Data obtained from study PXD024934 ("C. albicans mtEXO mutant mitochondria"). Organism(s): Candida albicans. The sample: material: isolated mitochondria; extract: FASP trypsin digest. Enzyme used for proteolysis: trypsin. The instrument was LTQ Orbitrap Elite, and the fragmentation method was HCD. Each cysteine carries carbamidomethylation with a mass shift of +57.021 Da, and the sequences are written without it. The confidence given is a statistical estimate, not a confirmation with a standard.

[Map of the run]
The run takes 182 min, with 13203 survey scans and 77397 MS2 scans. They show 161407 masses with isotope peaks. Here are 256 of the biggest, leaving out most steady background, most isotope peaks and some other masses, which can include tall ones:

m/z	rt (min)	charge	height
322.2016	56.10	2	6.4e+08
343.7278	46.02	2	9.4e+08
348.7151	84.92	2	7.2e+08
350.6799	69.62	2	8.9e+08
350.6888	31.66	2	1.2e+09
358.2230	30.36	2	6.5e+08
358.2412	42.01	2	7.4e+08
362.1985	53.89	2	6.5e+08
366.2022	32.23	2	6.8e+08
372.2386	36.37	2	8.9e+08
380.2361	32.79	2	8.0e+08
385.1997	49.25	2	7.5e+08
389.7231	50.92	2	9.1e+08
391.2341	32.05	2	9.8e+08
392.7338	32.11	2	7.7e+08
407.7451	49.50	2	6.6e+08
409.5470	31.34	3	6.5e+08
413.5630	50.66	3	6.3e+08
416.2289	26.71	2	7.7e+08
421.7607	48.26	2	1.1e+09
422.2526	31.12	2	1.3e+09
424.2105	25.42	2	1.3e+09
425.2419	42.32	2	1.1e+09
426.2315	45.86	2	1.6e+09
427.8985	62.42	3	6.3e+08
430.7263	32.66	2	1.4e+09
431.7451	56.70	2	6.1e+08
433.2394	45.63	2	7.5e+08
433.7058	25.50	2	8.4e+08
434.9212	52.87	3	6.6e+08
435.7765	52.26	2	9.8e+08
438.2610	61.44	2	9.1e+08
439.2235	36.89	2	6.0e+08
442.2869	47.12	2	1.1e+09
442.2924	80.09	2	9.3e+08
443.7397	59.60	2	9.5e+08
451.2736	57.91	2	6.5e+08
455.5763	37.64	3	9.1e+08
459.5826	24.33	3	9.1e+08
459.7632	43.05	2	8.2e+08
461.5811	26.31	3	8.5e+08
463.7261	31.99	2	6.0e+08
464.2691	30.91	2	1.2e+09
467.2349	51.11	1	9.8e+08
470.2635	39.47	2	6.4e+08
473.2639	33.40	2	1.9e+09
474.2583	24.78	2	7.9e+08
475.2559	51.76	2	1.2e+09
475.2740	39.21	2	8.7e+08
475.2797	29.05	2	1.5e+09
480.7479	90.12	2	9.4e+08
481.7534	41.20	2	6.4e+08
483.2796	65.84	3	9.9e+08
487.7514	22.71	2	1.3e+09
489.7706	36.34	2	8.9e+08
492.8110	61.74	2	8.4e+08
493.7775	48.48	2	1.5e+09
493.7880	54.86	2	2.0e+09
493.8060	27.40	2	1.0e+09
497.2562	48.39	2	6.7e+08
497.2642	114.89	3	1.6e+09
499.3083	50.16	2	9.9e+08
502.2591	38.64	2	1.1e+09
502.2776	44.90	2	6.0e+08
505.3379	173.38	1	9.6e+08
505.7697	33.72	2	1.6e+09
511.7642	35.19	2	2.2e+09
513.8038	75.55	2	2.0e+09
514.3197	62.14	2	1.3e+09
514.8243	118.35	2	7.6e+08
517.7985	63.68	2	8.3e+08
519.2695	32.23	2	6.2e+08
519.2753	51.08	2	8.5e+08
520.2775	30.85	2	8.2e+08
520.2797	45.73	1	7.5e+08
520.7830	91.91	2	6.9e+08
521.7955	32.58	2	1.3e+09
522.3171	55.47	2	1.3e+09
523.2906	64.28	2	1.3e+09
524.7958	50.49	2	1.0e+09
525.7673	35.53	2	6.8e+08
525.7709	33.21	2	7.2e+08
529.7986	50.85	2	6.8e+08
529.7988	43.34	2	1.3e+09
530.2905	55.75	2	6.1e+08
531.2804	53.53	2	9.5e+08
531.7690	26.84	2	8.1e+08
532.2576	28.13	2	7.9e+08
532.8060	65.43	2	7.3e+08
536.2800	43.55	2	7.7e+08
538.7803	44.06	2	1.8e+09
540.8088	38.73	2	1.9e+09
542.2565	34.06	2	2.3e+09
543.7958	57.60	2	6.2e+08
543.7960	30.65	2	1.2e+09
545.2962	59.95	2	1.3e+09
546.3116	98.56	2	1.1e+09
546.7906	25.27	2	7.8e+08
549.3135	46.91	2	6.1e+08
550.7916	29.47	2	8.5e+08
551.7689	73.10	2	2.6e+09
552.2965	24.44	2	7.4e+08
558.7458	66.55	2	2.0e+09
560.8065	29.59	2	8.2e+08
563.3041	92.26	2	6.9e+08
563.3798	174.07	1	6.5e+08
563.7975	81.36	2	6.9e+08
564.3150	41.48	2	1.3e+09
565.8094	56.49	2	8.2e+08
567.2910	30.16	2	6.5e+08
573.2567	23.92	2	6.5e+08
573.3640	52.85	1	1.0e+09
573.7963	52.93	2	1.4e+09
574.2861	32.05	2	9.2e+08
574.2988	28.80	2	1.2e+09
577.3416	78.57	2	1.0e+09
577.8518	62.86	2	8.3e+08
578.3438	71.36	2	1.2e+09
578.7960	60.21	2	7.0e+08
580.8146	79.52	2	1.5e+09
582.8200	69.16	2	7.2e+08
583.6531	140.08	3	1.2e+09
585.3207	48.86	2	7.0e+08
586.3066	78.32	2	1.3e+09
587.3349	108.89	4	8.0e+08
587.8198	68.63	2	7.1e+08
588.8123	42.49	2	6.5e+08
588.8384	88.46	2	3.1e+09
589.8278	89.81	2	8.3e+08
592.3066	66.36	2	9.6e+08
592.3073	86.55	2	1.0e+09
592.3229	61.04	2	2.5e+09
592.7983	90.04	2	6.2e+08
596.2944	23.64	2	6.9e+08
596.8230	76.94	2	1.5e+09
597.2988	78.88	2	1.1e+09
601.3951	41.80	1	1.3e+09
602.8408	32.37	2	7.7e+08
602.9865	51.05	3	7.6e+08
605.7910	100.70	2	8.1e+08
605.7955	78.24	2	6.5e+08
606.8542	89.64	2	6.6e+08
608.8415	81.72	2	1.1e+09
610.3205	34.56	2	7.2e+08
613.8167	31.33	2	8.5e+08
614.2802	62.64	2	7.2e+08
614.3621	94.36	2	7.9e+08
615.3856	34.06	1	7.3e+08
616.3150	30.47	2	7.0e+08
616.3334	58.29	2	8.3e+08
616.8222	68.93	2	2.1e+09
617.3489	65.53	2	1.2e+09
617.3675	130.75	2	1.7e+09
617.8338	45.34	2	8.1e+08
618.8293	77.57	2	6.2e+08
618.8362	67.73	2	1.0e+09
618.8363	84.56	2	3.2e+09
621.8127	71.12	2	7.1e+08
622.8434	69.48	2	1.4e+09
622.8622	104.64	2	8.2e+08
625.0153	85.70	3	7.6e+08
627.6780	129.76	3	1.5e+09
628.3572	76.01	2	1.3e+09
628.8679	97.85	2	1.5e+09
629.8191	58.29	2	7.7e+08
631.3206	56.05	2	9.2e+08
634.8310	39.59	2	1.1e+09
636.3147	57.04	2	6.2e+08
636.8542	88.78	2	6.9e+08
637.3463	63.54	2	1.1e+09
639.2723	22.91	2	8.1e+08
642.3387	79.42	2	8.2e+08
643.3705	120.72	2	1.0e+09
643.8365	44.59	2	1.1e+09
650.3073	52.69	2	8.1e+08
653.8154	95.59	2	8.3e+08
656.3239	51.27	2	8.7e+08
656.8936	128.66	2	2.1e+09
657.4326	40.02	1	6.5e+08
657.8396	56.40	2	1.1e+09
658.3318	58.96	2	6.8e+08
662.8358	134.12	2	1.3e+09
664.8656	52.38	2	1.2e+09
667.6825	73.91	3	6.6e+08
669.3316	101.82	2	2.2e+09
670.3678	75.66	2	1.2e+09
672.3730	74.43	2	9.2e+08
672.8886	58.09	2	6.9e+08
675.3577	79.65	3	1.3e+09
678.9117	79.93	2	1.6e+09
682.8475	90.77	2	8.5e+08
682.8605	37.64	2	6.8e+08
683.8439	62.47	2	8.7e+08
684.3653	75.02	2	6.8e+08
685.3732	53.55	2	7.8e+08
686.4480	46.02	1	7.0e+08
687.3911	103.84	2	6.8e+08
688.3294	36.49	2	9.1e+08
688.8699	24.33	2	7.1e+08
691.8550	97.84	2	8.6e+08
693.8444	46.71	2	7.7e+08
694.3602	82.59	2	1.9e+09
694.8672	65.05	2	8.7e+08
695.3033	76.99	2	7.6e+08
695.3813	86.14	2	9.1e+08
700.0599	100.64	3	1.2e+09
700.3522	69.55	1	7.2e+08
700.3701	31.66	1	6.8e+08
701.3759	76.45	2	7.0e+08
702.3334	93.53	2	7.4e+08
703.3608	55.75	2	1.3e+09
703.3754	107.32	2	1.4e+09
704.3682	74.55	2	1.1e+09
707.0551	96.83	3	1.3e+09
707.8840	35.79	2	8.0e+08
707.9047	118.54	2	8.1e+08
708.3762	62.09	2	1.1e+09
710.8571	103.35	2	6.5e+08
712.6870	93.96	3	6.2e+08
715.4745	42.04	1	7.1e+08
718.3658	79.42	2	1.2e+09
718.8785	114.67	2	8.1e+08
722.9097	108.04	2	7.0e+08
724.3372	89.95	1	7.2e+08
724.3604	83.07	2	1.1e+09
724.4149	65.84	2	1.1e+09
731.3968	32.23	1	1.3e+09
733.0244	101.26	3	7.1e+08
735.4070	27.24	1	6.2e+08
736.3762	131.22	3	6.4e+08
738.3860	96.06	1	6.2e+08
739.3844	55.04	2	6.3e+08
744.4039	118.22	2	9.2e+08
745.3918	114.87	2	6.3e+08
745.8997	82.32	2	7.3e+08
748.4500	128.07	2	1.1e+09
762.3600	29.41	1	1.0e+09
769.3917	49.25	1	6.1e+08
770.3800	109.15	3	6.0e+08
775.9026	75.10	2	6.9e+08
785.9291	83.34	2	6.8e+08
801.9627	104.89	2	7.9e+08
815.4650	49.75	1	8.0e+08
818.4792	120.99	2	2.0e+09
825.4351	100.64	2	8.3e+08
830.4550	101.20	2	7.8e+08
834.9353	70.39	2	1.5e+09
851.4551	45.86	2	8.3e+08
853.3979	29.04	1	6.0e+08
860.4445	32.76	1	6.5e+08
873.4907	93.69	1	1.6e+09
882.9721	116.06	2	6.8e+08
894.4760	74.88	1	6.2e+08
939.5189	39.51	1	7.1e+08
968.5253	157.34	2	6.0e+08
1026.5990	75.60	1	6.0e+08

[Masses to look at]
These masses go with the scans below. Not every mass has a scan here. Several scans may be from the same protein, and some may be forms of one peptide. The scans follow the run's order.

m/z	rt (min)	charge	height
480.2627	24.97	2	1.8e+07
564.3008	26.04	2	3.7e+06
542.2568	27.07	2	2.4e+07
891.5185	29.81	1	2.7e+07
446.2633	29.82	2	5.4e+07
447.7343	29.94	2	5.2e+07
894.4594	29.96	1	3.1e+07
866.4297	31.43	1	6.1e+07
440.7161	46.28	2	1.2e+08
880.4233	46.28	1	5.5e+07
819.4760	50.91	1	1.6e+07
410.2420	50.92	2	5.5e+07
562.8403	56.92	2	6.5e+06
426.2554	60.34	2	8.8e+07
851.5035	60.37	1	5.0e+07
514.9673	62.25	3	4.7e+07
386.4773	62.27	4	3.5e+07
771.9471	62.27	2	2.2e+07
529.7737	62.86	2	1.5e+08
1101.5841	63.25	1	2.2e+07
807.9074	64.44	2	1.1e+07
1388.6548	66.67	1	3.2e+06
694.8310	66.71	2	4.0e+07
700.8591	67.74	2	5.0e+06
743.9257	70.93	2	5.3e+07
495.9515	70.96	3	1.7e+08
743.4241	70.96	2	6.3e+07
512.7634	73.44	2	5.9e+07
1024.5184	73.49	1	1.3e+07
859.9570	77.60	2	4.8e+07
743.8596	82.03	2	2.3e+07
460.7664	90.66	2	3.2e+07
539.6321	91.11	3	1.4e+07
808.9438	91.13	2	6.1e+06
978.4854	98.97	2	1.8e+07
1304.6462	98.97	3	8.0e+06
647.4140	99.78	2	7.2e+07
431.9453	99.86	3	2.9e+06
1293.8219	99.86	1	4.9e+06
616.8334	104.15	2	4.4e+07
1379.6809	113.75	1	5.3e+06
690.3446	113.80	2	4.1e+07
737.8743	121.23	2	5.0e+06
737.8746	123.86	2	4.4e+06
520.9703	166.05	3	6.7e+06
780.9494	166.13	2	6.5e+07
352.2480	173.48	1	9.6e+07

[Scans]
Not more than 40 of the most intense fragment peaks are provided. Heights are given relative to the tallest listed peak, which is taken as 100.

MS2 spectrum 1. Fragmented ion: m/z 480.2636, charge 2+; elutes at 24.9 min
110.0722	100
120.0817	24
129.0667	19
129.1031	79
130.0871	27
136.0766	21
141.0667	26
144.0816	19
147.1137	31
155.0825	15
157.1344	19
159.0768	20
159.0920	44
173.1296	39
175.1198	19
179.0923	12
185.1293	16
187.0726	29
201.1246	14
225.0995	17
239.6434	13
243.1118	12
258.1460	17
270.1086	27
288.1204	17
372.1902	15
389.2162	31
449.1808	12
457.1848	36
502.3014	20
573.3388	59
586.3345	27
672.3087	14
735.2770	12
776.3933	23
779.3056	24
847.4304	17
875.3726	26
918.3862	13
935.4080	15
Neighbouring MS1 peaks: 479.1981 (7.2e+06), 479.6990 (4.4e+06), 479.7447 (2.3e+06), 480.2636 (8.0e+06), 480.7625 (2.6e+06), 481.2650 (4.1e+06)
Hits:
  ADTVAINQK [99%]
From: Pex11p (PEX11, A0A1D8PQD7)
Fragment ions:
- y1-H2O, 129.1031
- y1-NH3, 130.0871
- y1, 147.1137
- a2, 159.0768
- b2, 187.0726
- y2-NH3, 258.1460
- b3-H2O, 270.1086
- b3, 288.1204
- y3-NH3, 372.1902
- y3, 389.2162
- y4, 502.3014
- y5, 573.3388

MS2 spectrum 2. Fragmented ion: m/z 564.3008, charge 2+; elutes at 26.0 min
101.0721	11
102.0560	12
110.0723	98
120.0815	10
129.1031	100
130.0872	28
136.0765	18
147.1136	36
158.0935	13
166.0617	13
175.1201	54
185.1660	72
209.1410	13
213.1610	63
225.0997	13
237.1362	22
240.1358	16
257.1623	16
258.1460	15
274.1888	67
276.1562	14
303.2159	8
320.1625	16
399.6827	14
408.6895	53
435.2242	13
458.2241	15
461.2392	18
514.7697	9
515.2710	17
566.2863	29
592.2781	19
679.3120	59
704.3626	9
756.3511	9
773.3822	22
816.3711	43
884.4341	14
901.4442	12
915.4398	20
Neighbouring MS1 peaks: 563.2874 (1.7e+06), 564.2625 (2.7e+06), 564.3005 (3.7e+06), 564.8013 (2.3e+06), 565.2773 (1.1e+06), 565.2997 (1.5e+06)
Hits:
  VLVHSMGQEK [99%]
From: Nat2p (NAT2, A0A1D8PG06)
Fragment ions:
- immonium Q, 101.0721
- immonium E, 102.0560
- immonium H, 110.0723
- y1-H2O, 129.1031
- y1-NH3, 130.0872
- y1, 147.1136
- a2, 185.1660
- int VH-CO, 209.1410
- b2, 213.1610
- int HS, 225.0997
- int VH, 237.1362
- y2-H2O, 258.1460
- y2, 276.1562
- y7-H2O++, 399.6827
- y7++, 408.6895
- y8++, 458.2241
- y4, 461.2392
- y9++, 514.7697
- y5, 592.2781
- y6, 679.3120
- y7, 816.3711
- y8, 915.4398

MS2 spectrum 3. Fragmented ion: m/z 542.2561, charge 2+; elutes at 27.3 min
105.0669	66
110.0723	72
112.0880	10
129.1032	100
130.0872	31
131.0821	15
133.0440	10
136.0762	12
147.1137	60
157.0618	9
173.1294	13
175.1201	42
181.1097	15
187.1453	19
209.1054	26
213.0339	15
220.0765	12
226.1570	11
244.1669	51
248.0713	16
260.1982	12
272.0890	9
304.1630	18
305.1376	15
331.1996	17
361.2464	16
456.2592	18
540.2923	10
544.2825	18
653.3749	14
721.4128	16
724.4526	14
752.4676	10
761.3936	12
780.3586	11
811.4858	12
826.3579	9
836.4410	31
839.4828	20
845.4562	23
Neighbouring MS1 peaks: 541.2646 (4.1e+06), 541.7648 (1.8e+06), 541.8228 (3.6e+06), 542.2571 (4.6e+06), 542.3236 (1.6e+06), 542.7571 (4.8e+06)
Hits:
  SCDSSSVTLK [99%]
From: Scaffold protein Nfu/NifU N-terminal domain-containing protein (CAALFM_CR07670WA, Q59N44)
Fragment ions:
- y1-H2O, 129.1032
- y1-NH3, 130.0872
- immonium C(cam), 133.0440
- y1, 147.1137
- a2, 220.0765
- b2, 248.0713
- y2, 260.1982
- y3, 361.2464
- y7, 721.4128
- y8, 836.4410
Likely also present: RPTANLVSPK [z=2] - y2 244.1669, y3 331.1996, b5 540.2923, b6 653.3749, b8 839.4828

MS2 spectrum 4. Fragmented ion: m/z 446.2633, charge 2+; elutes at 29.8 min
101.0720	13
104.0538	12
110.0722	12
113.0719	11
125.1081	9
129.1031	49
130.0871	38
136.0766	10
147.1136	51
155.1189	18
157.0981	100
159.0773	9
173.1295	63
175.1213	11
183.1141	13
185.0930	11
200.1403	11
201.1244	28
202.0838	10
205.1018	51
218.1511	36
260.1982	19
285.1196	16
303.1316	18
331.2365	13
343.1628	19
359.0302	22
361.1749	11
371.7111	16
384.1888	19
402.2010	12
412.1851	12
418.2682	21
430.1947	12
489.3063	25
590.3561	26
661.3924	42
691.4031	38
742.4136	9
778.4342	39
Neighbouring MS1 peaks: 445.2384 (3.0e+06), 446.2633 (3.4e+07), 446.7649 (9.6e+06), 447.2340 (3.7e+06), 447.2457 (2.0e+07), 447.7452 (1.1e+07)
Hits:
  LSTTASIAK [99%]
From: Nat2p (NAT2, A0A1D8PG06)
Fragment ions:
- y1-H2O, 129.1031
- y1-NH3, 130.0871
- y1, 147.1136
- int AS, 159.0773
- a2, 173.1295
- b2-H2O, 183.1141
- y2-H2O, 200.1403
- b2, 201.1244
- y2, 218.1511
- y3, 331.2365
- int STTA, 361.1749
- y4, 418.2682
- y5, 489.3063
- y6, 590.3561
- y7, 691.4031
- y8, 778.4342

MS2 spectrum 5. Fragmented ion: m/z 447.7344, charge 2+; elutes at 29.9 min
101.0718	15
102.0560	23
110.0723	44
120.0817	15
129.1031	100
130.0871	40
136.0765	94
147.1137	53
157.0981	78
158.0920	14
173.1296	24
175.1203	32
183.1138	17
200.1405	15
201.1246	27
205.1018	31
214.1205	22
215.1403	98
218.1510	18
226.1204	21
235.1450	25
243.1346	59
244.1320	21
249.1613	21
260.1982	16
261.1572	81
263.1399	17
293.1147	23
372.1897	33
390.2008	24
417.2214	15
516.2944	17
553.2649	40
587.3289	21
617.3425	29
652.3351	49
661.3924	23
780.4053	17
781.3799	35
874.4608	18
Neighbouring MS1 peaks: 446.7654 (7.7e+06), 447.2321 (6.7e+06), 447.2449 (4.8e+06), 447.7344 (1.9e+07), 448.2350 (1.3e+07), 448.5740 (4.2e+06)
Hits:
  IEVYENK [99%]
From: Nat2p (NAT2, A0A1D8PG06)
Fragment ions:
- immonium E, 102.0560
- y1-H2O, 129.1031
- y1-NH3, 130.0871
- immonium Y, 136.0765
- y1, 147.1137
- a2, 215.1403
- int VY-CO, 235.1450
- b2, 243.1346
- y2-NH3, 244.1320
- y2, 261.1572
- int VY, 263.1399
- int YE, 293.1147
- y3-H2O, 372.1897
- y3, 390.2008
- y4, 553.2649
- y5, 652.3351
- y6, 781.3799

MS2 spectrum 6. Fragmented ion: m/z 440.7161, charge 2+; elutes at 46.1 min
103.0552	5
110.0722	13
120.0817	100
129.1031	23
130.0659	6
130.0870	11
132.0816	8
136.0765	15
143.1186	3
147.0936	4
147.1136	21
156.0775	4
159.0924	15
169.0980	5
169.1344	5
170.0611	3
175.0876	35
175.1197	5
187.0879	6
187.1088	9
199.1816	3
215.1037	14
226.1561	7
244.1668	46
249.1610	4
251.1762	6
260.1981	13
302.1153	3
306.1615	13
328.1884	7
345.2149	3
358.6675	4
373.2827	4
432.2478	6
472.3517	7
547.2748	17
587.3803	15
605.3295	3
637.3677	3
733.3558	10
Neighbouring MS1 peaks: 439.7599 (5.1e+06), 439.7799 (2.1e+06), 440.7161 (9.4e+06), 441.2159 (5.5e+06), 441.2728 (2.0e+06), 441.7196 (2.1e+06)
Hits:
  FWDSTPK [99%]
From: Pex11p (PEX11, A0A1D8PQD7)
Fragment ions:
- immonium F, 120.0817
- y1-H2O, 129.1031
- y1-NH3, 130.0870
- y1, 147.1136
- immonium W, 159.0924
- y2-H2O, 226.1561
- y2, 244.1668
- int WD, 302.1153
- a2, 306.1615
- y3-NH3, 328.1884
- y3, 345.2149
- y6-NH3++, 358.6675
- y4, 432.2478
- y5, 547.2748
- y6, 733.3558

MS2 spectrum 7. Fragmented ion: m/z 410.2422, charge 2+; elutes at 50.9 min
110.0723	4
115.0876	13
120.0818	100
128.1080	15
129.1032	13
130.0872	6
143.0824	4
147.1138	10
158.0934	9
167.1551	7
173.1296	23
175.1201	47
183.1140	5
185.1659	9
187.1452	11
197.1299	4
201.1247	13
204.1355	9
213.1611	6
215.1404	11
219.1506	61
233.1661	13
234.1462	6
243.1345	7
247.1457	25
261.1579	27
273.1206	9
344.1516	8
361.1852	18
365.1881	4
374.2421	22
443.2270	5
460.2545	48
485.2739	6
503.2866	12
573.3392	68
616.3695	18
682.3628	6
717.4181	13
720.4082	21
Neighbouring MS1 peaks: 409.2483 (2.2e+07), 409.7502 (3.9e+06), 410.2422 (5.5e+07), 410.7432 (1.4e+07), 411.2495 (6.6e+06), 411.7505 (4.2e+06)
Hits:
  VFIVADR [99%]
From: Small ribosomal subunit protein mS33 (CAALFM_C101090CA, Q5A937)
Fragment ions:
- immonium F, 120.0818
- y1-NH3, 158.0934
- y1, 175.1201
- int IV-CO, 185.1659
- int IV, 213.1611
- a2, 219.1506
- b2, 247.1457
- y2-NH3, 273.1206
- y3, 361.1852
- y4-NH3, 443.2270
- y4, 460.2545
- y5, 573.3392
- y6, 720.4082

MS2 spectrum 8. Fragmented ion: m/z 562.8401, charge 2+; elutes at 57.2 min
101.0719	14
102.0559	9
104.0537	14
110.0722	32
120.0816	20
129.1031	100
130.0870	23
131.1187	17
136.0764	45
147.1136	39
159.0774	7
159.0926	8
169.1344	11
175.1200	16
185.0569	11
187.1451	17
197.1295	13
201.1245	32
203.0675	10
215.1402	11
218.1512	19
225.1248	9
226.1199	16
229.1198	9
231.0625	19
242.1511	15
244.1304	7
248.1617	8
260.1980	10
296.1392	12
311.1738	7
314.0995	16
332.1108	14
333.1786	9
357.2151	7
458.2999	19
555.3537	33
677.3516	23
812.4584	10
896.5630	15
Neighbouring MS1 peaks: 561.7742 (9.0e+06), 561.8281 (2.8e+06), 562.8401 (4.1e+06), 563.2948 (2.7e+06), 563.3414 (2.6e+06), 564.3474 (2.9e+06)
Hits:
  LQQSLPPTLK [98%]
From: Large ribosomal subunit protein eL38 (RPL38, A0A1D8PG16)
Fragment ions:
- immonium Q, 101.0719
- y1-H2O, 129.1031
- y1-NH3, 130.0870
- y1, 147.1136
- b2-NH3, 225.1248
- b2, 242.1511
- y2, 260.1980
- y4, 458.2999
- y5, 555.3537

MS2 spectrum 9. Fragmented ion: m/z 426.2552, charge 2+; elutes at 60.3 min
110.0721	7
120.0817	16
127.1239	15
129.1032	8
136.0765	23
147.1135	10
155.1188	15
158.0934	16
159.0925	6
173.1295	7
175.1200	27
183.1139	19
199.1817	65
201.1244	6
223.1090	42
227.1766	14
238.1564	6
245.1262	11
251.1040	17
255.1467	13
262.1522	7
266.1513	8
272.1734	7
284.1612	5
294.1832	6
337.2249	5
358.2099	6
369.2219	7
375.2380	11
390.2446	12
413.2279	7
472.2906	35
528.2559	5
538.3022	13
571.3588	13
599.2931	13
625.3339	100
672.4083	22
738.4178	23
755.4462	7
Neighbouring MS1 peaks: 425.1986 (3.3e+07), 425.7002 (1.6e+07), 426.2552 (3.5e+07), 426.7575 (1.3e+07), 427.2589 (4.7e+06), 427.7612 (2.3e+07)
Hits:
  LLSYLSR [99%]
From: Pex11p (PEX11, A0A1D8PQD7)
Fragment ions:
- immonium Y, 136.0765
- y1-NH3, 158.0934
- int LS-CO, 173.1295
- y1, 175.1200
- int LS-H2O, 183.1139
- a2, 199.1817
- int LS, 201.1244
- int SY-CO, 223.1090
- b2, 227.1766
- y2-NH3, 245.1262
- int SY, 251.1040
- y2, 262.1522
- y3-NH3, 358.2099
- y3, 375.2380
- y4, 538.3022
- y5, 625.3339
- y6, 738.4178

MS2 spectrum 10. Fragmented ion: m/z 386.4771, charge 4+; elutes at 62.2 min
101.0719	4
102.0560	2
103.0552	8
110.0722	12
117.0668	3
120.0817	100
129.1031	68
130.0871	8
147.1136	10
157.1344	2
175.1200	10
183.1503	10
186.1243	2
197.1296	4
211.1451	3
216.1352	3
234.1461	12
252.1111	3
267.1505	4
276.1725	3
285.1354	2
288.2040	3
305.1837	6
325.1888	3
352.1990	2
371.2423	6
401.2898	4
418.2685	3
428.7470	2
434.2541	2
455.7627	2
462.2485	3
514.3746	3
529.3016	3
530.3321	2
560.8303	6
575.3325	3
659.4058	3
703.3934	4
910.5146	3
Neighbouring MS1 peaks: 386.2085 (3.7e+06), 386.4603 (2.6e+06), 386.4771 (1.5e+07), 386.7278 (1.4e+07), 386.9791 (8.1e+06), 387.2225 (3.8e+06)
Hits:
  FFKPINHLQLASK [99%]
From: Pex11p (PEX11, A0A1D8PQD7)
Fragment ions:
- immonium Q, 101.0719
- immonium H, 110.0722
- immonium F, 120.0817
- y1-H2O, 129.1031
- y1-NH3, 130.0871
- y1, 147.1136
- int PI-CO, 183.1503
- int PI, 211.1451
- y2-H2O, 216.1352
- y2, 234.1461
- int NH, 252.1111
- a2, 267.1505
- int FK, 276.1725
- y3, 305.1837
- int PIN, 325.1888
- y4, 418.2685
- y8++, 455.7627
- int PINH, 462.2485
- y5-NH3, 529.3016
- y10++, 560.8303
- int PINHL, 575.3325
- y6, 659.4058
- int PINHLQ, 703.3934
- y8, 910.5146

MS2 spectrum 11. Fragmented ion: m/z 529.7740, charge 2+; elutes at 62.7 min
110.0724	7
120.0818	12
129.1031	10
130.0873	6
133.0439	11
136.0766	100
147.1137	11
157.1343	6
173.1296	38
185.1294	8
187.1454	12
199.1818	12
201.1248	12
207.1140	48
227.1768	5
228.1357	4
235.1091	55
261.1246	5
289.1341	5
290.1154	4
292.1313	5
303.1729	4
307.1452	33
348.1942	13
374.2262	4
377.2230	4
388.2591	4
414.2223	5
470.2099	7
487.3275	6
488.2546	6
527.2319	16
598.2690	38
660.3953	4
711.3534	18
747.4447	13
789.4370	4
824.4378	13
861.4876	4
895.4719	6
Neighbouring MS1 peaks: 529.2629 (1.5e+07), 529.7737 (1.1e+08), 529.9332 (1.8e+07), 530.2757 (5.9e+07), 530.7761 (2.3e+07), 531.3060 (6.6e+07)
Hits: none found

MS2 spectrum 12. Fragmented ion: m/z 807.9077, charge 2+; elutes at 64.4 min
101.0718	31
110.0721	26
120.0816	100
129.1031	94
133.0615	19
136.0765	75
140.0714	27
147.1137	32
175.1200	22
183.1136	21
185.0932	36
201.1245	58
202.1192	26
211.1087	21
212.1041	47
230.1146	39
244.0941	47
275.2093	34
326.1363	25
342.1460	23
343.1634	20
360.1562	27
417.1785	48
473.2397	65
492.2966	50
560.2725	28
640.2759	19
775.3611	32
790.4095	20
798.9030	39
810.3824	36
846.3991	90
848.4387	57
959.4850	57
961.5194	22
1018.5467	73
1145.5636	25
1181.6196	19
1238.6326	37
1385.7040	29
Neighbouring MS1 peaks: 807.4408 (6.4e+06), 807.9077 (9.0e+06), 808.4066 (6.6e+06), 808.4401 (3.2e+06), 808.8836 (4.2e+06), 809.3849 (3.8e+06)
Hits:
  QTFGYGISDEELKK [99%]
From: Nat2p (NAT2, A0A1D8PG06)
Fragment ions:
- a1, 101.0718
- immonium F, 120.0816
- y1-H2O, 129.1031
- immonium Y, 136.0765
- y1, 147.1137
- int IS-H2O, 183.1136
- int IS, 201.1245
- a2, 202.1192
- b2-H2O, 212.1041
- b2, 230.1146
- y2, 275.2093
- b3-NH3, 360.1562
- b4-NH3, 417.1785
- prec-H2O++, 798.9030
- y7, 848.4387
- y8, 961.5194
- y9, 1018.5467
- y10, 1181.6196
- y11, 1238.6326
- y12, 1385.7040
Likely also present: EVDQWIATNSPNDK [z=2] - y4 473.2397, y5 560.2725, y7 775.3611, y8 846.3991, y9 959.4850, y10 1145.5636

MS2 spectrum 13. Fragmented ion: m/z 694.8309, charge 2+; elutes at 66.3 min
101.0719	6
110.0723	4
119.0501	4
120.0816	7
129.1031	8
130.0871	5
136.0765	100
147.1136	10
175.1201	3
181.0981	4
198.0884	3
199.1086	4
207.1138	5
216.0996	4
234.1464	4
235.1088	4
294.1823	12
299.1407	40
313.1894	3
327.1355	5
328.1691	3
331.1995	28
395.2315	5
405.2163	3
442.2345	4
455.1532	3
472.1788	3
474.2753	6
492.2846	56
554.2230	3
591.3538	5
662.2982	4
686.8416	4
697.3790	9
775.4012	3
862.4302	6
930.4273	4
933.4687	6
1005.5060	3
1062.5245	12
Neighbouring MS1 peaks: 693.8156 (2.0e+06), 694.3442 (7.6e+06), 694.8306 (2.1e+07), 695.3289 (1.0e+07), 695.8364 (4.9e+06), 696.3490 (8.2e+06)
Hits:
  YYGDNNAVPTFK [99%]
From: Small ribosomal subunit protein mS33 (CAALFM_C101090CA, Q5A937)
Fragment ions:
- immonium F, 120.0816
- y1-H2O, 129.1031
- y1-NH3, 130.0871
- immonium Y, 136.0765
- y1, 147.1136
- int PT-H2O, 181.0981
- int PT, 199.1086
- y2, 294.1823
- a2, 299.1407
- b2, 327.1355
- y3, 395.2315
- y4-H2O, 474.2753
- y4, 492.2846
- y5, 591.3538
- y9, 1005.5060
- y10, 1062.5245

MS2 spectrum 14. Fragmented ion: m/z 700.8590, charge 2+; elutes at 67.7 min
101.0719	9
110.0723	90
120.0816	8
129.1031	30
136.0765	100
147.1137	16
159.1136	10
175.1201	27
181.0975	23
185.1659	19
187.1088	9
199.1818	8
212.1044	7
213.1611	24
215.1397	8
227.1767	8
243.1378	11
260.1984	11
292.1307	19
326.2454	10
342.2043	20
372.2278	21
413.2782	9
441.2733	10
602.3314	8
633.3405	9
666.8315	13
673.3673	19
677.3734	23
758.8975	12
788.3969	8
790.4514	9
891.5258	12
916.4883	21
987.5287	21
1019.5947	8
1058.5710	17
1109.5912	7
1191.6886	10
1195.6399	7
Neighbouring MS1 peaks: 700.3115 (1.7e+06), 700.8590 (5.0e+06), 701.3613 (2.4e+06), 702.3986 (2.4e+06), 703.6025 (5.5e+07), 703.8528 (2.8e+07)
Hits:
  YQYTLVVNDASK [60%]
From: Large ribosomal subunit protein eL38 (RPL38, A0A1D8PG16), if the peptide is right
Fragment ions:
- immonium Q, 101.0719
- y1-H2O, 129.1031
- immonium Y, 136.0765
- y1, 147.1137
- b2, 292.1307
- y10, 1109.5912

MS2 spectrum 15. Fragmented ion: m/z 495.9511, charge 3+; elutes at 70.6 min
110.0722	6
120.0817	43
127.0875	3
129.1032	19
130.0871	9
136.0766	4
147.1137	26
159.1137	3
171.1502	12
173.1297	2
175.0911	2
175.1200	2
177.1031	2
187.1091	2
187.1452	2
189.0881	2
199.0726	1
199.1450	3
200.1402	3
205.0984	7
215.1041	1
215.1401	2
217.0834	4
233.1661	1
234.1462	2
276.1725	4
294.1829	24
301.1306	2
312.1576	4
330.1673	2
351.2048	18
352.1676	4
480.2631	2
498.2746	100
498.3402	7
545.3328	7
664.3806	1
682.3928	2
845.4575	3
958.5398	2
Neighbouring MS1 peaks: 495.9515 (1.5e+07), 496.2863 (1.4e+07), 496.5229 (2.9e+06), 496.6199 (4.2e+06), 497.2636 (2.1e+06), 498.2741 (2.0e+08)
Hits:
  VVDTLIYHPTLSK [99%]
From: Pex11p (PEX11, A0A1D8PQD7)
Fragment ions:
- immonium H, 110.0722
- y1-H2O, 129.1032
- y1-NH3, 130.0871
- immonium Y, 136.0766
- y1, 147.1137
- a2, 171.1502
- b2, 199.1450
- y2, 234.1462
- int DTL-H2O, 312.1576
- int DTL, 330.1673
- y5, 545.3328
- y6-H2O, 664.3806
- y6, 682.3928
- y7, 845.4575
- y8, 958.5398

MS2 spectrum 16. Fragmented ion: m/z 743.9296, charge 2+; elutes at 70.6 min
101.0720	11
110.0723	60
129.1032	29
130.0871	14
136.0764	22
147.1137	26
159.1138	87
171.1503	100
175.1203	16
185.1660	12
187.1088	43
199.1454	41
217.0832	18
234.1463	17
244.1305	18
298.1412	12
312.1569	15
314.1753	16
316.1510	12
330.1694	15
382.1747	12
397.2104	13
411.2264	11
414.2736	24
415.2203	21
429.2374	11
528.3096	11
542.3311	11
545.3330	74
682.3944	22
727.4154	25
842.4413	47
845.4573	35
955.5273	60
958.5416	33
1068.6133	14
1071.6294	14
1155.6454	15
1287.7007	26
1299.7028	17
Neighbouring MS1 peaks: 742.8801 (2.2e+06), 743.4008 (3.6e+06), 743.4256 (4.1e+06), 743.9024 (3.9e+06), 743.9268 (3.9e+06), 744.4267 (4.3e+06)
Hits:
  VVDTLIYHPTLSK selected as M+1 [90%]
From: Pex11p (PEX11, A0A1D8PQD7)
Fragment ions:
- immonium H, 110.0723
- y1-H2O, 129.1032
- y1-NH3, 130.0871
- immonium Y, 136.0764
- y1, 147.1137
- a2, 171.1503
- b2, 199.1454
- int DT, 217.0832
- y2, 234.1463
- int VDT-H2O, 298.1412
- int DTL-H2O, 312.1569
- b3, 314.1753
- int VDT, 316.1510
- int DTL, 330.1694
- b4-H2O, 397.2104
- b4, 415.2203
- int VDTL, 429.2374
- b5, 528.3096
- y5, 545.3330
- y6, 682.3944
- y7, 845.4573
- y8, 958.5416
- y9, 1071.6294
- y10-NH3, 1155.6454
- y11, 1287.7007

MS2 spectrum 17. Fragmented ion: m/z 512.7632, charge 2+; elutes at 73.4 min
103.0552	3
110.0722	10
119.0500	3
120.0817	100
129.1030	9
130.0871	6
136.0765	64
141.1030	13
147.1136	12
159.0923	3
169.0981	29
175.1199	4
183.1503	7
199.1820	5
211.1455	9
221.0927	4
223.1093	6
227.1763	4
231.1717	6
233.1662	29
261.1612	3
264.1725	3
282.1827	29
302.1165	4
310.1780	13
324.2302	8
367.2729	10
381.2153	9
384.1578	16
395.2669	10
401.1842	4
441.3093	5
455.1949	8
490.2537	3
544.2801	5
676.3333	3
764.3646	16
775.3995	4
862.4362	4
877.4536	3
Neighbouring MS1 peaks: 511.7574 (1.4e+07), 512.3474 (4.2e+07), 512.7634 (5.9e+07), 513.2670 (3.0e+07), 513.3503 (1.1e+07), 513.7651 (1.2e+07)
Hits:
  FLGYYAYK [99%]
From: Pex11p (PEX11, A0A1D8PQD7)
Fragment ions:
- immonium F, 120.0817
- y1-H2O, 129.1030
- y1-NH3, 130.0871
- immonium Y, 136.0765
- y1, 147.1136
- int GY, 221.0927
- a2, 233.1662
- b2, 261.1612
- y2, 310.1780
- y3, 381.2153
- int GYY, 384.1578
- int GYYA, 455.1949
- y4, 544.2801
- y6, 764.3646
- y7, 877.4536

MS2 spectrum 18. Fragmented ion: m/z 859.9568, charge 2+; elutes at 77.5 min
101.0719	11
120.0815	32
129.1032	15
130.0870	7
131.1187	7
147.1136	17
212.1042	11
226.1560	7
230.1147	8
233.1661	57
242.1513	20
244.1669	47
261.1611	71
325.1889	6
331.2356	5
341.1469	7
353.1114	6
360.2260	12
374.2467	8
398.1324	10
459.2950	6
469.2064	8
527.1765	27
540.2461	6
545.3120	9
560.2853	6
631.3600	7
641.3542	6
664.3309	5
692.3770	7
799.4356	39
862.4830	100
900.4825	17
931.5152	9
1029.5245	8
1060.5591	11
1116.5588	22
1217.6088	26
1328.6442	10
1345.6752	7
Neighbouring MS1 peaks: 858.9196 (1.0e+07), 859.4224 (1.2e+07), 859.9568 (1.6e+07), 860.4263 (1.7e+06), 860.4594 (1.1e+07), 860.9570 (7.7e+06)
Hits:
  LFIQTSETPNEQALK [99%]
From: Scaffold protein Nfu/NifU N-terminal domain-containing protein (CAALFM_CR07670WA, Q59N44)
Fragment ions:
- immonium Q, 101.0719
- immonium F, 120.0815
- y1-H2O, 129.1032
- y1-NH3, 130.0870
- y1, 147.1136
- int PN, 212.1042
- int QT, 230.1147
- a2, 233.1661
- int IQ, 242.1513
- b2, 261.1611
- y3, 331.2356
- int PNE, 341.1469
- b3, 374.2467
- y4, 459.2950
- int PNEQ, 469.2064
- int PNEQA, 540.2461
- y12-H2O++, 664.3309
- y7, 799.4356
- y8, 900.4825
- y9, 1029.5245
- y10, 1116.5588
- y11, 1217.6088
- y12-NH3, 1328.6442
- y12, 1345.6752

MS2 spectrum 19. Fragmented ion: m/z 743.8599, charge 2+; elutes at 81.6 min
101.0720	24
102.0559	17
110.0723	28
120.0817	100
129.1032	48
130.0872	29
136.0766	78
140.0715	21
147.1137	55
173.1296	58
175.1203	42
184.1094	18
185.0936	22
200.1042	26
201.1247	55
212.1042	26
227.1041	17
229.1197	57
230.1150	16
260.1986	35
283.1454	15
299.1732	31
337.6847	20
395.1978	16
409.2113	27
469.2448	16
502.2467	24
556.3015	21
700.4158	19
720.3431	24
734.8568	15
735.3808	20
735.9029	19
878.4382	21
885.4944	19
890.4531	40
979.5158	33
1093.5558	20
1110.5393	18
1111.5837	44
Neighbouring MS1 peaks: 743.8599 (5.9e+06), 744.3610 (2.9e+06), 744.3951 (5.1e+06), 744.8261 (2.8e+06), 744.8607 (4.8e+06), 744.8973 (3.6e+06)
Against scan 12, this peptide measures about 128.10 Da lighter. The peaks in common include that scan's b2 and y1. Moved by the same mass: scan 12's y7 to 720.3431 (y6 here), y9 to 890.4531 (y8 here), y11 to 1110.5393 (y10 here).
Hits:
  QTFGYGISDEELK [99%]
From: Nat2p (NAT2, A0A1D8PG06)
Fragment ions:
- a1, 101.0720
- immonium E, 102.0559
- immonium F, 120.0817
- y1-H2O, 129.1032
- y1-NH3, 130.0872
- immonium Y, 136.0766
- y1, 147.1137
- b2-H2O, 212.1042
- b2, 230.1150
- y2, 260.1986
- y6, 720.3431
- prec-H2O++, 734.8568
- y8, 890.4531
- y10, 1110.5393

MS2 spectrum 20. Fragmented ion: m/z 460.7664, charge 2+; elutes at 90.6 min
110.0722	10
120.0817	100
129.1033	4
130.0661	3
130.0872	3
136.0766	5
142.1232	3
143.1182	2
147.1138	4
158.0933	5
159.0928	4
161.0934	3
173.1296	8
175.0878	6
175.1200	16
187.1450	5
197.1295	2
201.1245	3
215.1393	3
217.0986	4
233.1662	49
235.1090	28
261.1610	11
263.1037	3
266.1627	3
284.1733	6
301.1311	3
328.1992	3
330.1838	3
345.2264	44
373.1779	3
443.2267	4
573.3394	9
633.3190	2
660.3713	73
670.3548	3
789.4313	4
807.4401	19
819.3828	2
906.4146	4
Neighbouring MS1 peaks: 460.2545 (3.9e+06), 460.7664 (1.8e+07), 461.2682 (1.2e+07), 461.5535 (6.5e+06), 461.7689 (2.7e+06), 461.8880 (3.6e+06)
Hits:
  LFSIDGIR [99%]
From: Scaffold protein Nfu/NifU N-terminal domain-containing protein (CAALFM_CR07670WA, Q59N44)
Fragment ions:
- immonium F, 120.0817
- y1-NH3, 158.0933
- int SI-CO, 173.1296
- y1, 175.1200
- int SI, 201.1245
- int FS-H2O, 217.0986
- a2, 233.1662
- int FS, 235.1090
- b2, 261.1610
- y3-NH3, 328.1992
- b3-H2O, 330.1838
- y3, 345.2264
- y4-NH3, 443.2267
- y5, 573.3394
- y6, 660.3713
- y7-H2O, 789.4313
- y7, 807.4401

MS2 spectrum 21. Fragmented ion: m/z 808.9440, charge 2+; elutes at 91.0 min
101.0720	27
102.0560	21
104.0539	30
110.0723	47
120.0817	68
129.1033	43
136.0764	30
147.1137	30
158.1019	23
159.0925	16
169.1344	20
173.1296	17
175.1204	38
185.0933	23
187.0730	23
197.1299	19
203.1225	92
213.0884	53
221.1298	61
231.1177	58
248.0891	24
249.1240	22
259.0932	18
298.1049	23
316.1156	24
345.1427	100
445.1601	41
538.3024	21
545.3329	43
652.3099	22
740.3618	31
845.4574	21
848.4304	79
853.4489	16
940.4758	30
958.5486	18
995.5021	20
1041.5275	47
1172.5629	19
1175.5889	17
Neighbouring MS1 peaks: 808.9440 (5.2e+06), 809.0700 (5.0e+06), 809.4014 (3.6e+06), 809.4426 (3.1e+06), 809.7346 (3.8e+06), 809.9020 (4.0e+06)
Against scan 15, this peptide measures about 131.04 Da heavier. Recurring here: scan 15's y1, y5, y7 and y8.
Hits:
  MVVDTLIYHPTLSK [90%]
From: Pex11p (PEX11, A0A1D8PQD7)
Fragment ions:
- immonium M, 104.0539
- immonium H, 110.0723
- y1-H2O, 129.1033
- immonium Y, 136.0764
- y1, 147.1137
- a2, 203.1225
- b2, 231.1177
- y5, 545.3329
- y7, 845.4574
- y8, 958.5486

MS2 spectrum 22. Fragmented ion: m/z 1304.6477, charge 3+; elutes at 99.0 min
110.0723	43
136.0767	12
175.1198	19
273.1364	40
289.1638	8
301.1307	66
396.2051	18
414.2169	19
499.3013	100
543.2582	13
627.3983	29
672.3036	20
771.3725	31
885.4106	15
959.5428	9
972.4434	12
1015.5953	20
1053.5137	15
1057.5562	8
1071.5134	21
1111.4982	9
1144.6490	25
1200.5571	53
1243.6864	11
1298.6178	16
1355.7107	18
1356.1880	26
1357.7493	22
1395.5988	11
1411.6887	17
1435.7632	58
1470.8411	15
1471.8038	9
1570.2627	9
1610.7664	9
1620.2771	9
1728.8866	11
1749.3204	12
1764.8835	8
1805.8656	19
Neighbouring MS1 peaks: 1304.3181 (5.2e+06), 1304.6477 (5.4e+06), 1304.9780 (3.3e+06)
Hits:
  HYIEEVNSVEPIEEEQQQEEINVESSTIKPINR selected as M+2 [65%]
  HYIEEVNSVEPIEEEQ(+0.98)QQEEINVESSTIKPINR selected as M+1 [10%]
  HYIEEVNSVEPIEEEQQQ(+0.98)EEINVESSTIKPINR selected as M+1 [10%]
  HYIEEVNSVEPIEEEQQ(+0.98)QEEINVESSTIKPINR selected as M+1 [10%]
Deamidation and a 13C precursor both add about 1 Da.
From: Scaffold protein Nfu/NifU N-terminal domain-containing protein (CAALFM_CR07670WA, Q59N44)
Fragment ions, taking the likeliest candidate:
- immonium H, 110.0723
- immonium Y, 136.0767
- y1, 175.1198
- a2, 273.1364
- y2, 289.1638
- b2, 301.1307
- b3-H2O, 396.2051
- b3, 414.2169
- y4, 499.3013
- b4, 543.2582
- y5, 627.3983
- b5, 672.3036
- b6, 771.3725
- b7, 885.4106
- b8, 972.4434
- y9, 1015.5953
- b9-H2O, 1053.5137
- b9, 1071.5134
- y10, 1144.6490
- b10, 1200.5571
- y11, 1243.6864
- y12, 1357.7493
- y24-NH3++, 1411.6887
- y13, 1470.8411
- y27++, 1570.2627

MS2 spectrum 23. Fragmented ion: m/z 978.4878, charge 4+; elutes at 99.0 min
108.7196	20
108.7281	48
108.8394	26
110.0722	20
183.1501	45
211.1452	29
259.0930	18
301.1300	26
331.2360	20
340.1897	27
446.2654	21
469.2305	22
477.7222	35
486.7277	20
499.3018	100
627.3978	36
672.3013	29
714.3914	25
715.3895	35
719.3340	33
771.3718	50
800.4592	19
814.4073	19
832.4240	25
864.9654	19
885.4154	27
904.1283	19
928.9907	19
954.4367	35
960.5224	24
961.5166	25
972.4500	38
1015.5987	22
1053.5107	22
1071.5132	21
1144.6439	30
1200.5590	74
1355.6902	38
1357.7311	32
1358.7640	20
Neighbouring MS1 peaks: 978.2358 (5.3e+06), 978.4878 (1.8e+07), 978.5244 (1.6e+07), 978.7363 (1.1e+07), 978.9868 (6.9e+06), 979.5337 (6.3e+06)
Hits:
  HYIEEVNSVEPIEEEQQQEEINVESSTIKPINR selected as M+1 [90%]
From: Scaffold protein Nfu/NifU N-terminal domain-containing protein (CAALFM_CR07670WA, Q59N44)
Fragment ions:
- immonium H, 110.0722
- int PI-CO, 183.1501
- int PI, 211.1452
- int EE, 259.0930
- b2, 301.1300
- int EPI, 340.1897
- int EPIE, 469.2305
- b8-H2O++, 477.7222
- b8++, 486.7277
- y4, 499.3018
- y5, 627.3978
- b5, 672.3013
- b6, 771.3718
- y15++, 864.9654
- b7, 885.4154
- y23+++, 904.1283
- y16++, 928.9907
- b8-H2O, 954.4367
- b8, 972.4500
- y9, 1015.5987
- b9-H2O, 1053.5107
- b9, 1071.5132
- y10, 1144.6439
- b10, 1200.5590
- y23++, 1355.6902

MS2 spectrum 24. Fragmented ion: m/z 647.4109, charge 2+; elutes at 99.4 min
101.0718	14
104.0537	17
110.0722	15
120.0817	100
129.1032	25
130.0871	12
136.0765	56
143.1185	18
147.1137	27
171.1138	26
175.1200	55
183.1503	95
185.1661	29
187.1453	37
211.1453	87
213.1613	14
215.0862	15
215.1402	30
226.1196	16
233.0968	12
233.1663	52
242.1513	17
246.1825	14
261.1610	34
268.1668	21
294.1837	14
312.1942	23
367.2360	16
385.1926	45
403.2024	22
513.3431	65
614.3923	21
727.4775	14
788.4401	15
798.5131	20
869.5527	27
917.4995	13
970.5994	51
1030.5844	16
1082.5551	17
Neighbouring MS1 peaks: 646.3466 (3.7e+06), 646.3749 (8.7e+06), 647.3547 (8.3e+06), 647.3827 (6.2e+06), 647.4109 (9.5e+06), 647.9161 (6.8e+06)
Hits:
  LPITAAITPGIVK [90%]
From: Nat2p (NAT2, A0A1D8PG06)
Fragment ions:
- y1-H2O, 129.1032
- y1-NH3, 130.0871
- y1, 147.1137
- a2, 183.1503
- b2, 211.1453
- y2, 246.1825
- int PGI, 268.1668
- int PIT-H2O, 294.1837
- int PIT, 312.1942
- int PGIV, 367.2360
- y5, 513.3431
- y6, 614.3923
- y7, 727.4775
- y8, 798.5131
- y9, 869.5527
- y10, 970.5994

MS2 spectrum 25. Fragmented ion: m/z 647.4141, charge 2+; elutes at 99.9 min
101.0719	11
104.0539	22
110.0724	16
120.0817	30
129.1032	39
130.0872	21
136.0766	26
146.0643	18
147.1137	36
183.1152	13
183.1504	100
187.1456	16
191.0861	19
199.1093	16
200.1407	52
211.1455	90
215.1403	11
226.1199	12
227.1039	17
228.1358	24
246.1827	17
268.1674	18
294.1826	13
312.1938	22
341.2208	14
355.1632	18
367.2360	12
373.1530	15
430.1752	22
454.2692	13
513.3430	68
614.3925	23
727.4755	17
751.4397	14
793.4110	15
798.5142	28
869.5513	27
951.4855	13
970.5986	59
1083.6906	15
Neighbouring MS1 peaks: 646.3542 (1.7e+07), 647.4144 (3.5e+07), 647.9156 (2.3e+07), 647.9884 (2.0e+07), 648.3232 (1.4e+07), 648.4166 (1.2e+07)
Same precursor as scan 24. Recurring here: scan 24's y1, y2, y5, y6, y7, y8, y9 and y10.
Hits:
  LPITAAITPGIVK [99%]
From: Nat2p (NAT2, A0A1D8PG06)
Fragment ions:
- y1-H2O, 129.1032
- y1-NH3, 130.0872
- y1, 147.1137
- a2, 183.1504
- int IT-CO, 187.1456
- int TP, 199.1093
- b2, 211.1455
- int IT, 215.1403
- y2, 246.1827
- int PGI, 268.1674
- int PIT-H2O, 294.1826
- int PIT, 312.1938
- int PGIV, 367.2360
- int PITAA, 454.2692
- y5, 513.3430
- y6, 614.3925
- y7, 727.4755
- y8, 798.5142
- y9, 869.5513
- y10, 970.5986
- y11, 1083.6906

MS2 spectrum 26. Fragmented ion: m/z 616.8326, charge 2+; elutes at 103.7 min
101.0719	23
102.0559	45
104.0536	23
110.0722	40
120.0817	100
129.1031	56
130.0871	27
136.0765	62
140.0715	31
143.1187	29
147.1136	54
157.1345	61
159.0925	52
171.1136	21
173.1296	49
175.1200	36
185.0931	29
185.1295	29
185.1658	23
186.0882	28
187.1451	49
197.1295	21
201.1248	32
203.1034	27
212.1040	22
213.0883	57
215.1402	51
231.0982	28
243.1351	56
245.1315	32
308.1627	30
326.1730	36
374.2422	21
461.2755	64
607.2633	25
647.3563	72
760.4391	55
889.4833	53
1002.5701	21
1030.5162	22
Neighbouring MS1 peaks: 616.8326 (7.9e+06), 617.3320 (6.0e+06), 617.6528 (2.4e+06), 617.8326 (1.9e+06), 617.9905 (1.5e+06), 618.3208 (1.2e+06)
Hits:
  ETIELWSNLK [99%]
From: Pex11p (PEX11, A0A1D8PQD7)
Fragment ions:
- a1, 102.0559
- y1-H2O, 129.1031
- y1-NH3, 130.0871
- y1, 147.1136
- immonium W, 159.0925
- a2, 203.1034
- b2-H2O, 213.0883
- b2, 231.0982
- b3-H2O, 326.1730
- y3, 374.2422
- y4, 461.2755
- y5, 647.3563
- y6, 760.4391
- y7, 889.4833
- y8, 1002.5701

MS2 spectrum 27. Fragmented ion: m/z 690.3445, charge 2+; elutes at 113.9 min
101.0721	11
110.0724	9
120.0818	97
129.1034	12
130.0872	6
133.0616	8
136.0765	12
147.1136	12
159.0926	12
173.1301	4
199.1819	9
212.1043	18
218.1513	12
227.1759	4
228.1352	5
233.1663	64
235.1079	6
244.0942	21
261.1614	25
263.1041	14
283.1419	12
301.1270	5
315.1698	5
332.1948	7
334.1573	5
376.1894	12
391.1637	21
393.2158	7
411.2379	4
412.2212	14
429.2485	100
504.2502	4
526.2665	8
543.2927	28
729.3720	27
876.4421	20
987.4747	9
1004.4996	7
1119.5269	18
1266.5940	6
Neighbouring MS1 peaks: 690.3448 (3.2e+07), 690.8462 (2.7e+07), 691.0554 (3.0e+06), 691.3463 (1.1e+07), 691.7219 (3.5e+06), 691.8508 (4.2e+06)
Hits:
  IFDQFWNPNAK [99%]
From: Small ribosomal subunit protein mS33 (CAALFM_C101090CA, Q5A937)
Fragment ions:
- immonium Q, 101.0721
- immonium F, 120.0818
- y1-H2O, 129.1034
- y1-NH3, 130.0872
- y1, 147.1136
- immonium W, 159.0926
- int NP, 212.1043
- y2, 218.1513
- a2, 233.1663
- int FD-CO, 235.1079
- int DQ, 244.0942
- b2, 261.1614
- int FD, 263.1041
- int PNA, 283.1419
- y3-NH3, 315.1698
- y3, 332.1948
- int FW, 334.1573
- b3, 376.1894
- int FDQ, 391.1637
- y4-H2O, 411.2379
- y4-NH3, 412.2212
- y4, 429.2485
- b4, 504.2502
- y5-NH3, 526.2665
- y5, 543.2927
- y6, 729.3720
- y7, 876.4421
- y8-NH3, 987.4747
- y8, 1004.4996
- y9, 1119.5269
- y10, 1266.5940

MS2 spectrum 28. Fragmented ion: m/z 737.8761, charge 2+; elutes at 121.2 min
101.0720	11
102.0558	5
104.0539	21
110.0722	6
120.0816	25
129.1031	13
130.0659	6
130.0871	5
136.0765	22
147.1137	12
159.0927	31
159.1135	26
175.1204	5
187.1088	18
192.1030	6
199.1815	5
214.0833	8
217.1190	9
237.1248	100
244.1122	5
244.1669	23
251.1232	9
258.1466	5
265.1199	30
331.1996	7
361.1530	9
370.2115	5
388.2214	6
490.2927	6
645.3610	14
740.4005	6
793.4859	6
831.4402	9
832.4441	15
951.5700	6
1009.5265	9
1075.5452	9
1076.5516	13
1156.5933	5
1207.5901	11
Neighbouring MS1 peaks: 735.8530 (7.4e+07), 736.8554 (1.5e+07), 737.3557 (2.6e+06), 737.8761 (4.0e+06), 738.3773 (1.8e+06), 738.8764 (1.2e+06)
Hits:
  SVMFGSDFITIEK selected as M+1 [90%]
From: Scaffold protein Nfu/NifU N-terminal domain-containing protein (CAALFM_CR07670WA, Q59N44)
Fragment ions:
- immonium E, 102.0558
- immonium M, 104.0539
- immonium F, 120.0816
- y1-H2O, 129.1031
- y1-NH3, 130.0871
- y1, 147.1137
- a2, 159.1135
- b2, 187.1088
- y2-H2O, 258.1466
- y4, 490.2927
- y9, 1009.5265
- y10, 1156.5933

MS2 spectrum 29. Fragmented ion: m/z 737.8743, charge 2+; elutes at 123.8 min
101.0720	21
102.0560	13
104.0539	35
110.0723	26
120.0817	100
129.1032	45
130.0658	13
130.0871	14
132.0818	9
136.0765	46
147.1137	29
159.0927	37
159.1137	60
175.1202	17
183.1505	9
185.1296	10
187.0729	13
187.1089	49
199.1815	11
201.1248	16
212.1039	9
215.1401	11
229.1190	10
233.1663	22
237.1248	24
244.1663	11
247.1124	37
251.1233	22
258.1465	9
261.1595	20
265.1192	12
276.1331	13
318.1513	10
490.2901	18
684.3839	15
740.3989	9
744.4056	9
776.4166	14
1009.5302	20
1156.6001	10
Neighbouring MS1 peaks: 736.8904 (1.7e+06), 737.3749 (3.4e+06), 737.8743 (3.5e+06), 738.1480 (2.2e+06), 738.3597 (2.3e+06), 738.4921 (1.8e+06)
Hits:
  SVMFGSDFITIEK selected as M+1 [90%]
From: Scaffold protein Nfu/NifU N-terminal domain-containing protein (CAALFM_CR07670WA, Q59N44)
Fragment ions:
- immonium E, 102.0560
- immonium M, 104.0539
- immonium F, 120.0817
- y1-H2O, 129.1032
- y1-NH3, 130.0871
- y1, 147.1137
- a2, 159.1137
- b2, 187.1089
- int IT, 215.1401
- int FI-CO, 233.1663
- y2-H2O, 258.1465
- int FI, 261.1595
- b3, 318.1513
- y4, 490.2901
- y9, 1009.5302
- y10, 1156.6001

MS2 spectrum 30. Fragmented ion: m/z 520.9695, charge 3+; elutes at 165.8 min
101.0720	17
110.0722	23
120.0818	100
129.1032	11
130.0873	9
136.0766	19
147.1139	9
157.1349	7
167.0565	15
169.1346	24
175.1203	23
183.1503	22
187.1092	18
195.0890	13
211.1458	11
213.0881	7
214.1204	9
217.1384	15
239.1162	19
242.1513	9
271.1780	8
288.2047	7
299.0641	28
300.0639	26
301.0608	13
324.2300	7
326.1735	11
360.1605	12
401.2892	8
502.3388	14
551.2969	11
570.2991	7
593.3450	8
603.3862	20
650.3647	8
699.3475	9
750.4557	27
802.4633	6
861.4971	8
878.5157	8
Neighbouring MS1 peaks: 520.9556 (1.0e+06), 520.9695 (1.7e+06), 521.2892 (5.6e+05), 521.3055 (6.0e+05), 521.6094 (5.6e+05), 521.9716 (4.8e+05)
Hits:
  LMDPILQFTTIIR [99%]
From: Pex11p (PEX11, A0A1D8PQD7)
Fragment ions:
- immonium Q, 101.0720
- immonium F, 120.0818
- y1, 175.1203
- int PI-CO, 183.1503
- int PI, 211.1458
- int DP, 213.0881
- a2, 217.1384
- int LQ, 242.1513
- y2-NH3, 271.1780
- y2, 288.2047
- int PIL, 324.2300
- int DPI, 326.1735
- b3, 360.1605
- y3, 401.2892
- y4, 502.3388
- b5, 570.2991
- y5, 603.3862
- y6, 750.4557
- y7, 878.5157

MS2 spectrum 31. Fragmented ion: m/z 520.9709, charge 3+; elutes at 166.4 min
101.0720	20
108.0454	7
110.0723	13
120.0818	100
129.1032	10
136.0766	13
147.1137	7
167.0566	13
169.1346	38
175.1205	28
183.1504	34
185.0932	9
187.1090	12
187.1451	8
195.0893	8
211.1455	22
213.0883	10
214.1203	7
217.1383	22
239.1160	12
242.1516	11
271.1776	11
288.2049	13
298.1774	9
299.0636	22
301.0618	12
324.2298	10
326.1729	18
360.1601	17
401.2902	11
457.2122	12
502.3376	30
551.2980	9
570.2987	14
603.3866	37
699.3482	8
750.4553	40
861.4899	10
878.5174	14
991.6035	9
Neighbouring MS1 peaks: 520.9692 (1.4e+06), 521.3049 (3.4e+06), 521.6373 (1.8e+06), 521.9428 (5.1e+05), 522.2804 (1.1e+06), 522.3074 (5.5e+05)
The same precursor as scan 30. The peaks in common include that scan's b5, y1, y2, y3, y4, y5, y6 and y7.
Hits:
  LMDPILQFTTIIR [90%]
From: Pex11p (PEX11, A0A1D8PQD7)
Fragment ions:
- immonium Q, 101.0720
- immonium F, 120.0818
- y1, 175.1205
- int PI-CO, 183.1504
- int DP-CO, 185.0932
- int PI, 211.1455
- int DP, 213.0883
- a2, 217.1383
- int LQ, 242.1516
- y2-NH3, 271.1776
- y2, 288.2049
- int PIL, 324.2298
- int DPI, 326.1729
- b3, 360.1601
- y3, 401.2902
- b4, 457.2122
- y4, 502.3376
- b5, 570.2987
- y5, 603.3866
- y6, 750.4553
- y7-NH3, 861.4899
- y7, 878.5174
- y8, 991.6035

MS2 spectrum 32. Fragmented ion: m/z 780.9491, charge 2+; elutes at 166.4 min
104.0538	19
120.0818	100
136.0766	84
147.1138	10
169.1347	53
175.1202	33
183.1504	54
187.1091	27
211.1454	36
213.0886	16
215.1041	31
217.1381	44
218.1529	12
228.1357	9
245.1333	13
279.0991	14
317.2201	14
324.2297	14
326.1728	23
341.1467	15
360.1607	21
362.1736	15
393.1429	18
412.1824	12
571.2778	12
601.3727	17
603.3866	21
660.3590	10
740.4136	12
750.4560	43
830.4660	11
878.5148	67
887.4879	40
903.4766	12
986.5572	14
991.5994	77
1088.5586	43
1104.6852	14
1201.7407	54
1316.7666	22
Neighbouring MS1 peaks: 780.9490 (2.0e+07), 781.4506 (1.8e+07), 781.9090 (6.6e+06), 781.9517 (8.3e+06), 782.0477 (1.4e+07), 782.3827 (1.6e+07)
The same neutral mass as scan 30, at another charge. The peaks in common include scan 30's b3, y1, y5, y6 and y7.
Hits:
  LMDPILQFTTIIR [99%]
From: Pex11p (PEX11, A0A1D8PQD7)
Fragment ions:
- immonium M, 104.0538
- immonium F, 120.0818
- y1, 175.1202
- int PI-CO, 183.1504
- int PI, 211.1454
- int DP, 213.0886
- a2, 217.1381
- b2, 245.1333
- int PIL, 324.2297
- int DPI, 326.1728
- b3, 360.1607
- y10++, 601.3727
- y5, 603.3866
- y6, 750.4560
- y7, 878.5148
- y8, 991.5994
- y9, 1104.6852
- y10, 1201.7407
- y11, 1316.7666

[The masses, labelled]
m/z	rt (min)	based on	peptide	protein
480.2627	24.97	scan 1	ADTVAINQK	PEX11
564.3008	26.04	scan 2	VLVHSMGQEK	NAT2
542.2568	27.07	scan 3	SCDSSSVTLK	Scaffold protein Nfu/NifU N-terminal domain-containing protein (Q59N44)
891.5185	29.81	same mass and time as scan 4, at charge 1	LSTTASIAK	NAT2
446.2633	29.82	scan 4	LSTTASIAK	NAT2
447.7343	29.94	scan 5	IEVYENK	NAT2
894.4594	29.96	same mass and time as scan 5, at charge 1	IEVYENK	NAT2
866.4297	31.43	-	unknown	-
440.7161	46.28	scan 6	FWDSTPK	PEX11
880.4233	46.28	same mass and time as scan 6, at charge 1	FWDSTPK	PEX11
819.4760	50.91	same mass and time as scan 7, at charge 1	VFIVADR	Small ribosomal subunit protein mS33 (Q5A937)
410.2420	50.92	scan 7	VFIVADR	Small ribosomal subunit protein mS33 (Q5A937)
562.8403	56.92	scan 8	LQQSLPPTLK	RPL38
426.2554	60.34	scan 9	LLSYLSR	PEX11
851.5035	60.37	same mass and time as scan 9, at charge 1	LLSYLSR	PEX11
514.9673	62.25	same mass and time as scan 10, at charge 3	FFKPINHLQLASK	PEX11
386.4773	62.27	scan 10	FFKPINHLQLASK	PEX11
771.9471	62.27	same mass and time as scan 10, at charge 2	FFKPINHLQLASK	PEX11
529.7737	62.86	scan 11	unknown	-
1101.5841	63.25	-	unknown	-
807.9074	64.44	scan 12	QTFGYGISDEELKK	NAT2
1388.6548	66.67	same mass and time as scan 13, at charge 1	YYGDNNAVPTFK	Small ribosomal subunit protein mS33 (Q5A937)
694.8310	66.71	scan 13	YYGDNNAVPTFK	Small ribosomal subunit protein mS33 (Q5A937)
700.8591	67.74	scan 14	YQYTLVVNDASK (uncertain)	RPL38, if the peptide is right
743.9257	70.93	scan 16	VVDTLIYHPTLSK selected as M+1	PEX11
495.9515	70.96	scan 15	VVDTLIYHPTLSK	PEX11
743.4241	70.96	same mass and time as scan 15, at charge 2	VVDTLIYHPTLSK	PEX11
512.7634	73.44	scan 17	FLGYYAYK	PEX11
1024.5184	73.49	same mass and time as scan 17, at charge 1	FLGYYAYK	PEX11
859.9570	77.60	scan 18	LFIQTSETPNEQALK	Scaffold protein Nfu/NifU N-terminal domain-containing protein (Q59N44)
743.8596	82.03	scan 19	QTFGYGISDEELK	NAT2
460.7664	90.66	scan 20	LFSIDGIR	Scaffold protein Nfu/NifU N-terminal domain-containing protein (Q59N44)
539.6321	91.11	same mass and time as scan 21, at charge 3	MVVDTLIYHPTLSK	PEX11
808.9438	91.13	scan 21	MVVDTLIYHPTLSK	PEX11
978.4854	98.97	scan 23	HYIEEVNSVEPIEEEQQQEEINVESSTIKPINR selected as M+1	Scaffold protein Nfu/NifU N-terminal domain-containing protein (Q59N44)
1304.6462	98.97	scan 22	HYIEEVNSVEPIEEEQQQEEINVESSTIKPINR selected as M+2 (uncertain)	Scaffold protein Nfu/NifU N-terminal domain-containing protein (Q59N44)
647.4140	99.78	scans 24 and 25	LPITAAITPGIVK	NAT2
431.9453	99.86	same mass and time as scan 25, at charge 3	LPITAAITPGIVK	NAT2
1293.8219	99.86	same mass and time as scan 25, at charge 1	LPITAAITPGIVK	NAT2
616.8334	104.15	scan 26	ETIELWSNLK	PEX11
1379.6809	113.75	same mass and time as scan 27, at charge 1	IFDQFWNPNAK	Small ribosomal subunit protein mS33 (Q5A937)
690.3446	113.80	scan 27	IFDQFWNPNAK	Small ribosomal subunit protein mS33 (Q5A937)
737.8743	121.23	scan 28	SVMFGSDFITIEK selected as M+1	Scaffold protein Nfu/NifU N-terminal domain-containing protein (Q59N44)
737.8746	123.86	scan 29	SVMFGSDFITIEK selected as M+1	Scaffold protein Nfu/NifU N-terminal domain-containing protein (Q59N44)
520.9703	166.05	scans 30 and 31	LMDPILQFTTIIR	PEX11
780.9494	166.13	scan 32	LMDPILQFTTIIR	PEX11
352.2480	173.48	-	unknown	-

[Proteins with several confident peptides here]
- Scans 1, 6, 9, 10, 15, 16, 17, 21, 26, 30, 31 and 32: 9 peptides of Pex11p (PEX11, A0A1D8PQD7). These scans cover residues 1-14, 18-24, 31-45, 51-60, 72-84, 90-102 and 186-194 of its 245 residues.
- Scans 2, 4, 5, 12, 19, 24 and 25: 6 peptides of Nat2p (NAT2, A0A1D8PG06). These scans cover residues 63-79, 82-95, 148-160 and 174-182 of its 212 residues.
- Scans 3, 18, 20, 22, 23, 28 and 29: 5 peptides of Scaffold protein Nfu/NifU N-terminal domain-containing protein (CAALFM_CR07670WA, Q59N44). These scans cover residues 32-46, 77-97, 196-205 and 214-246 of its 262 residues.
- Scans 7, 13 and 27: 3 peptides of Small ribosomal subunit protein mS33 (CAALFM_C101090CA, Q5A937). These scans cover residues 23-33, 52-63 and 83-89 of its 102 residues.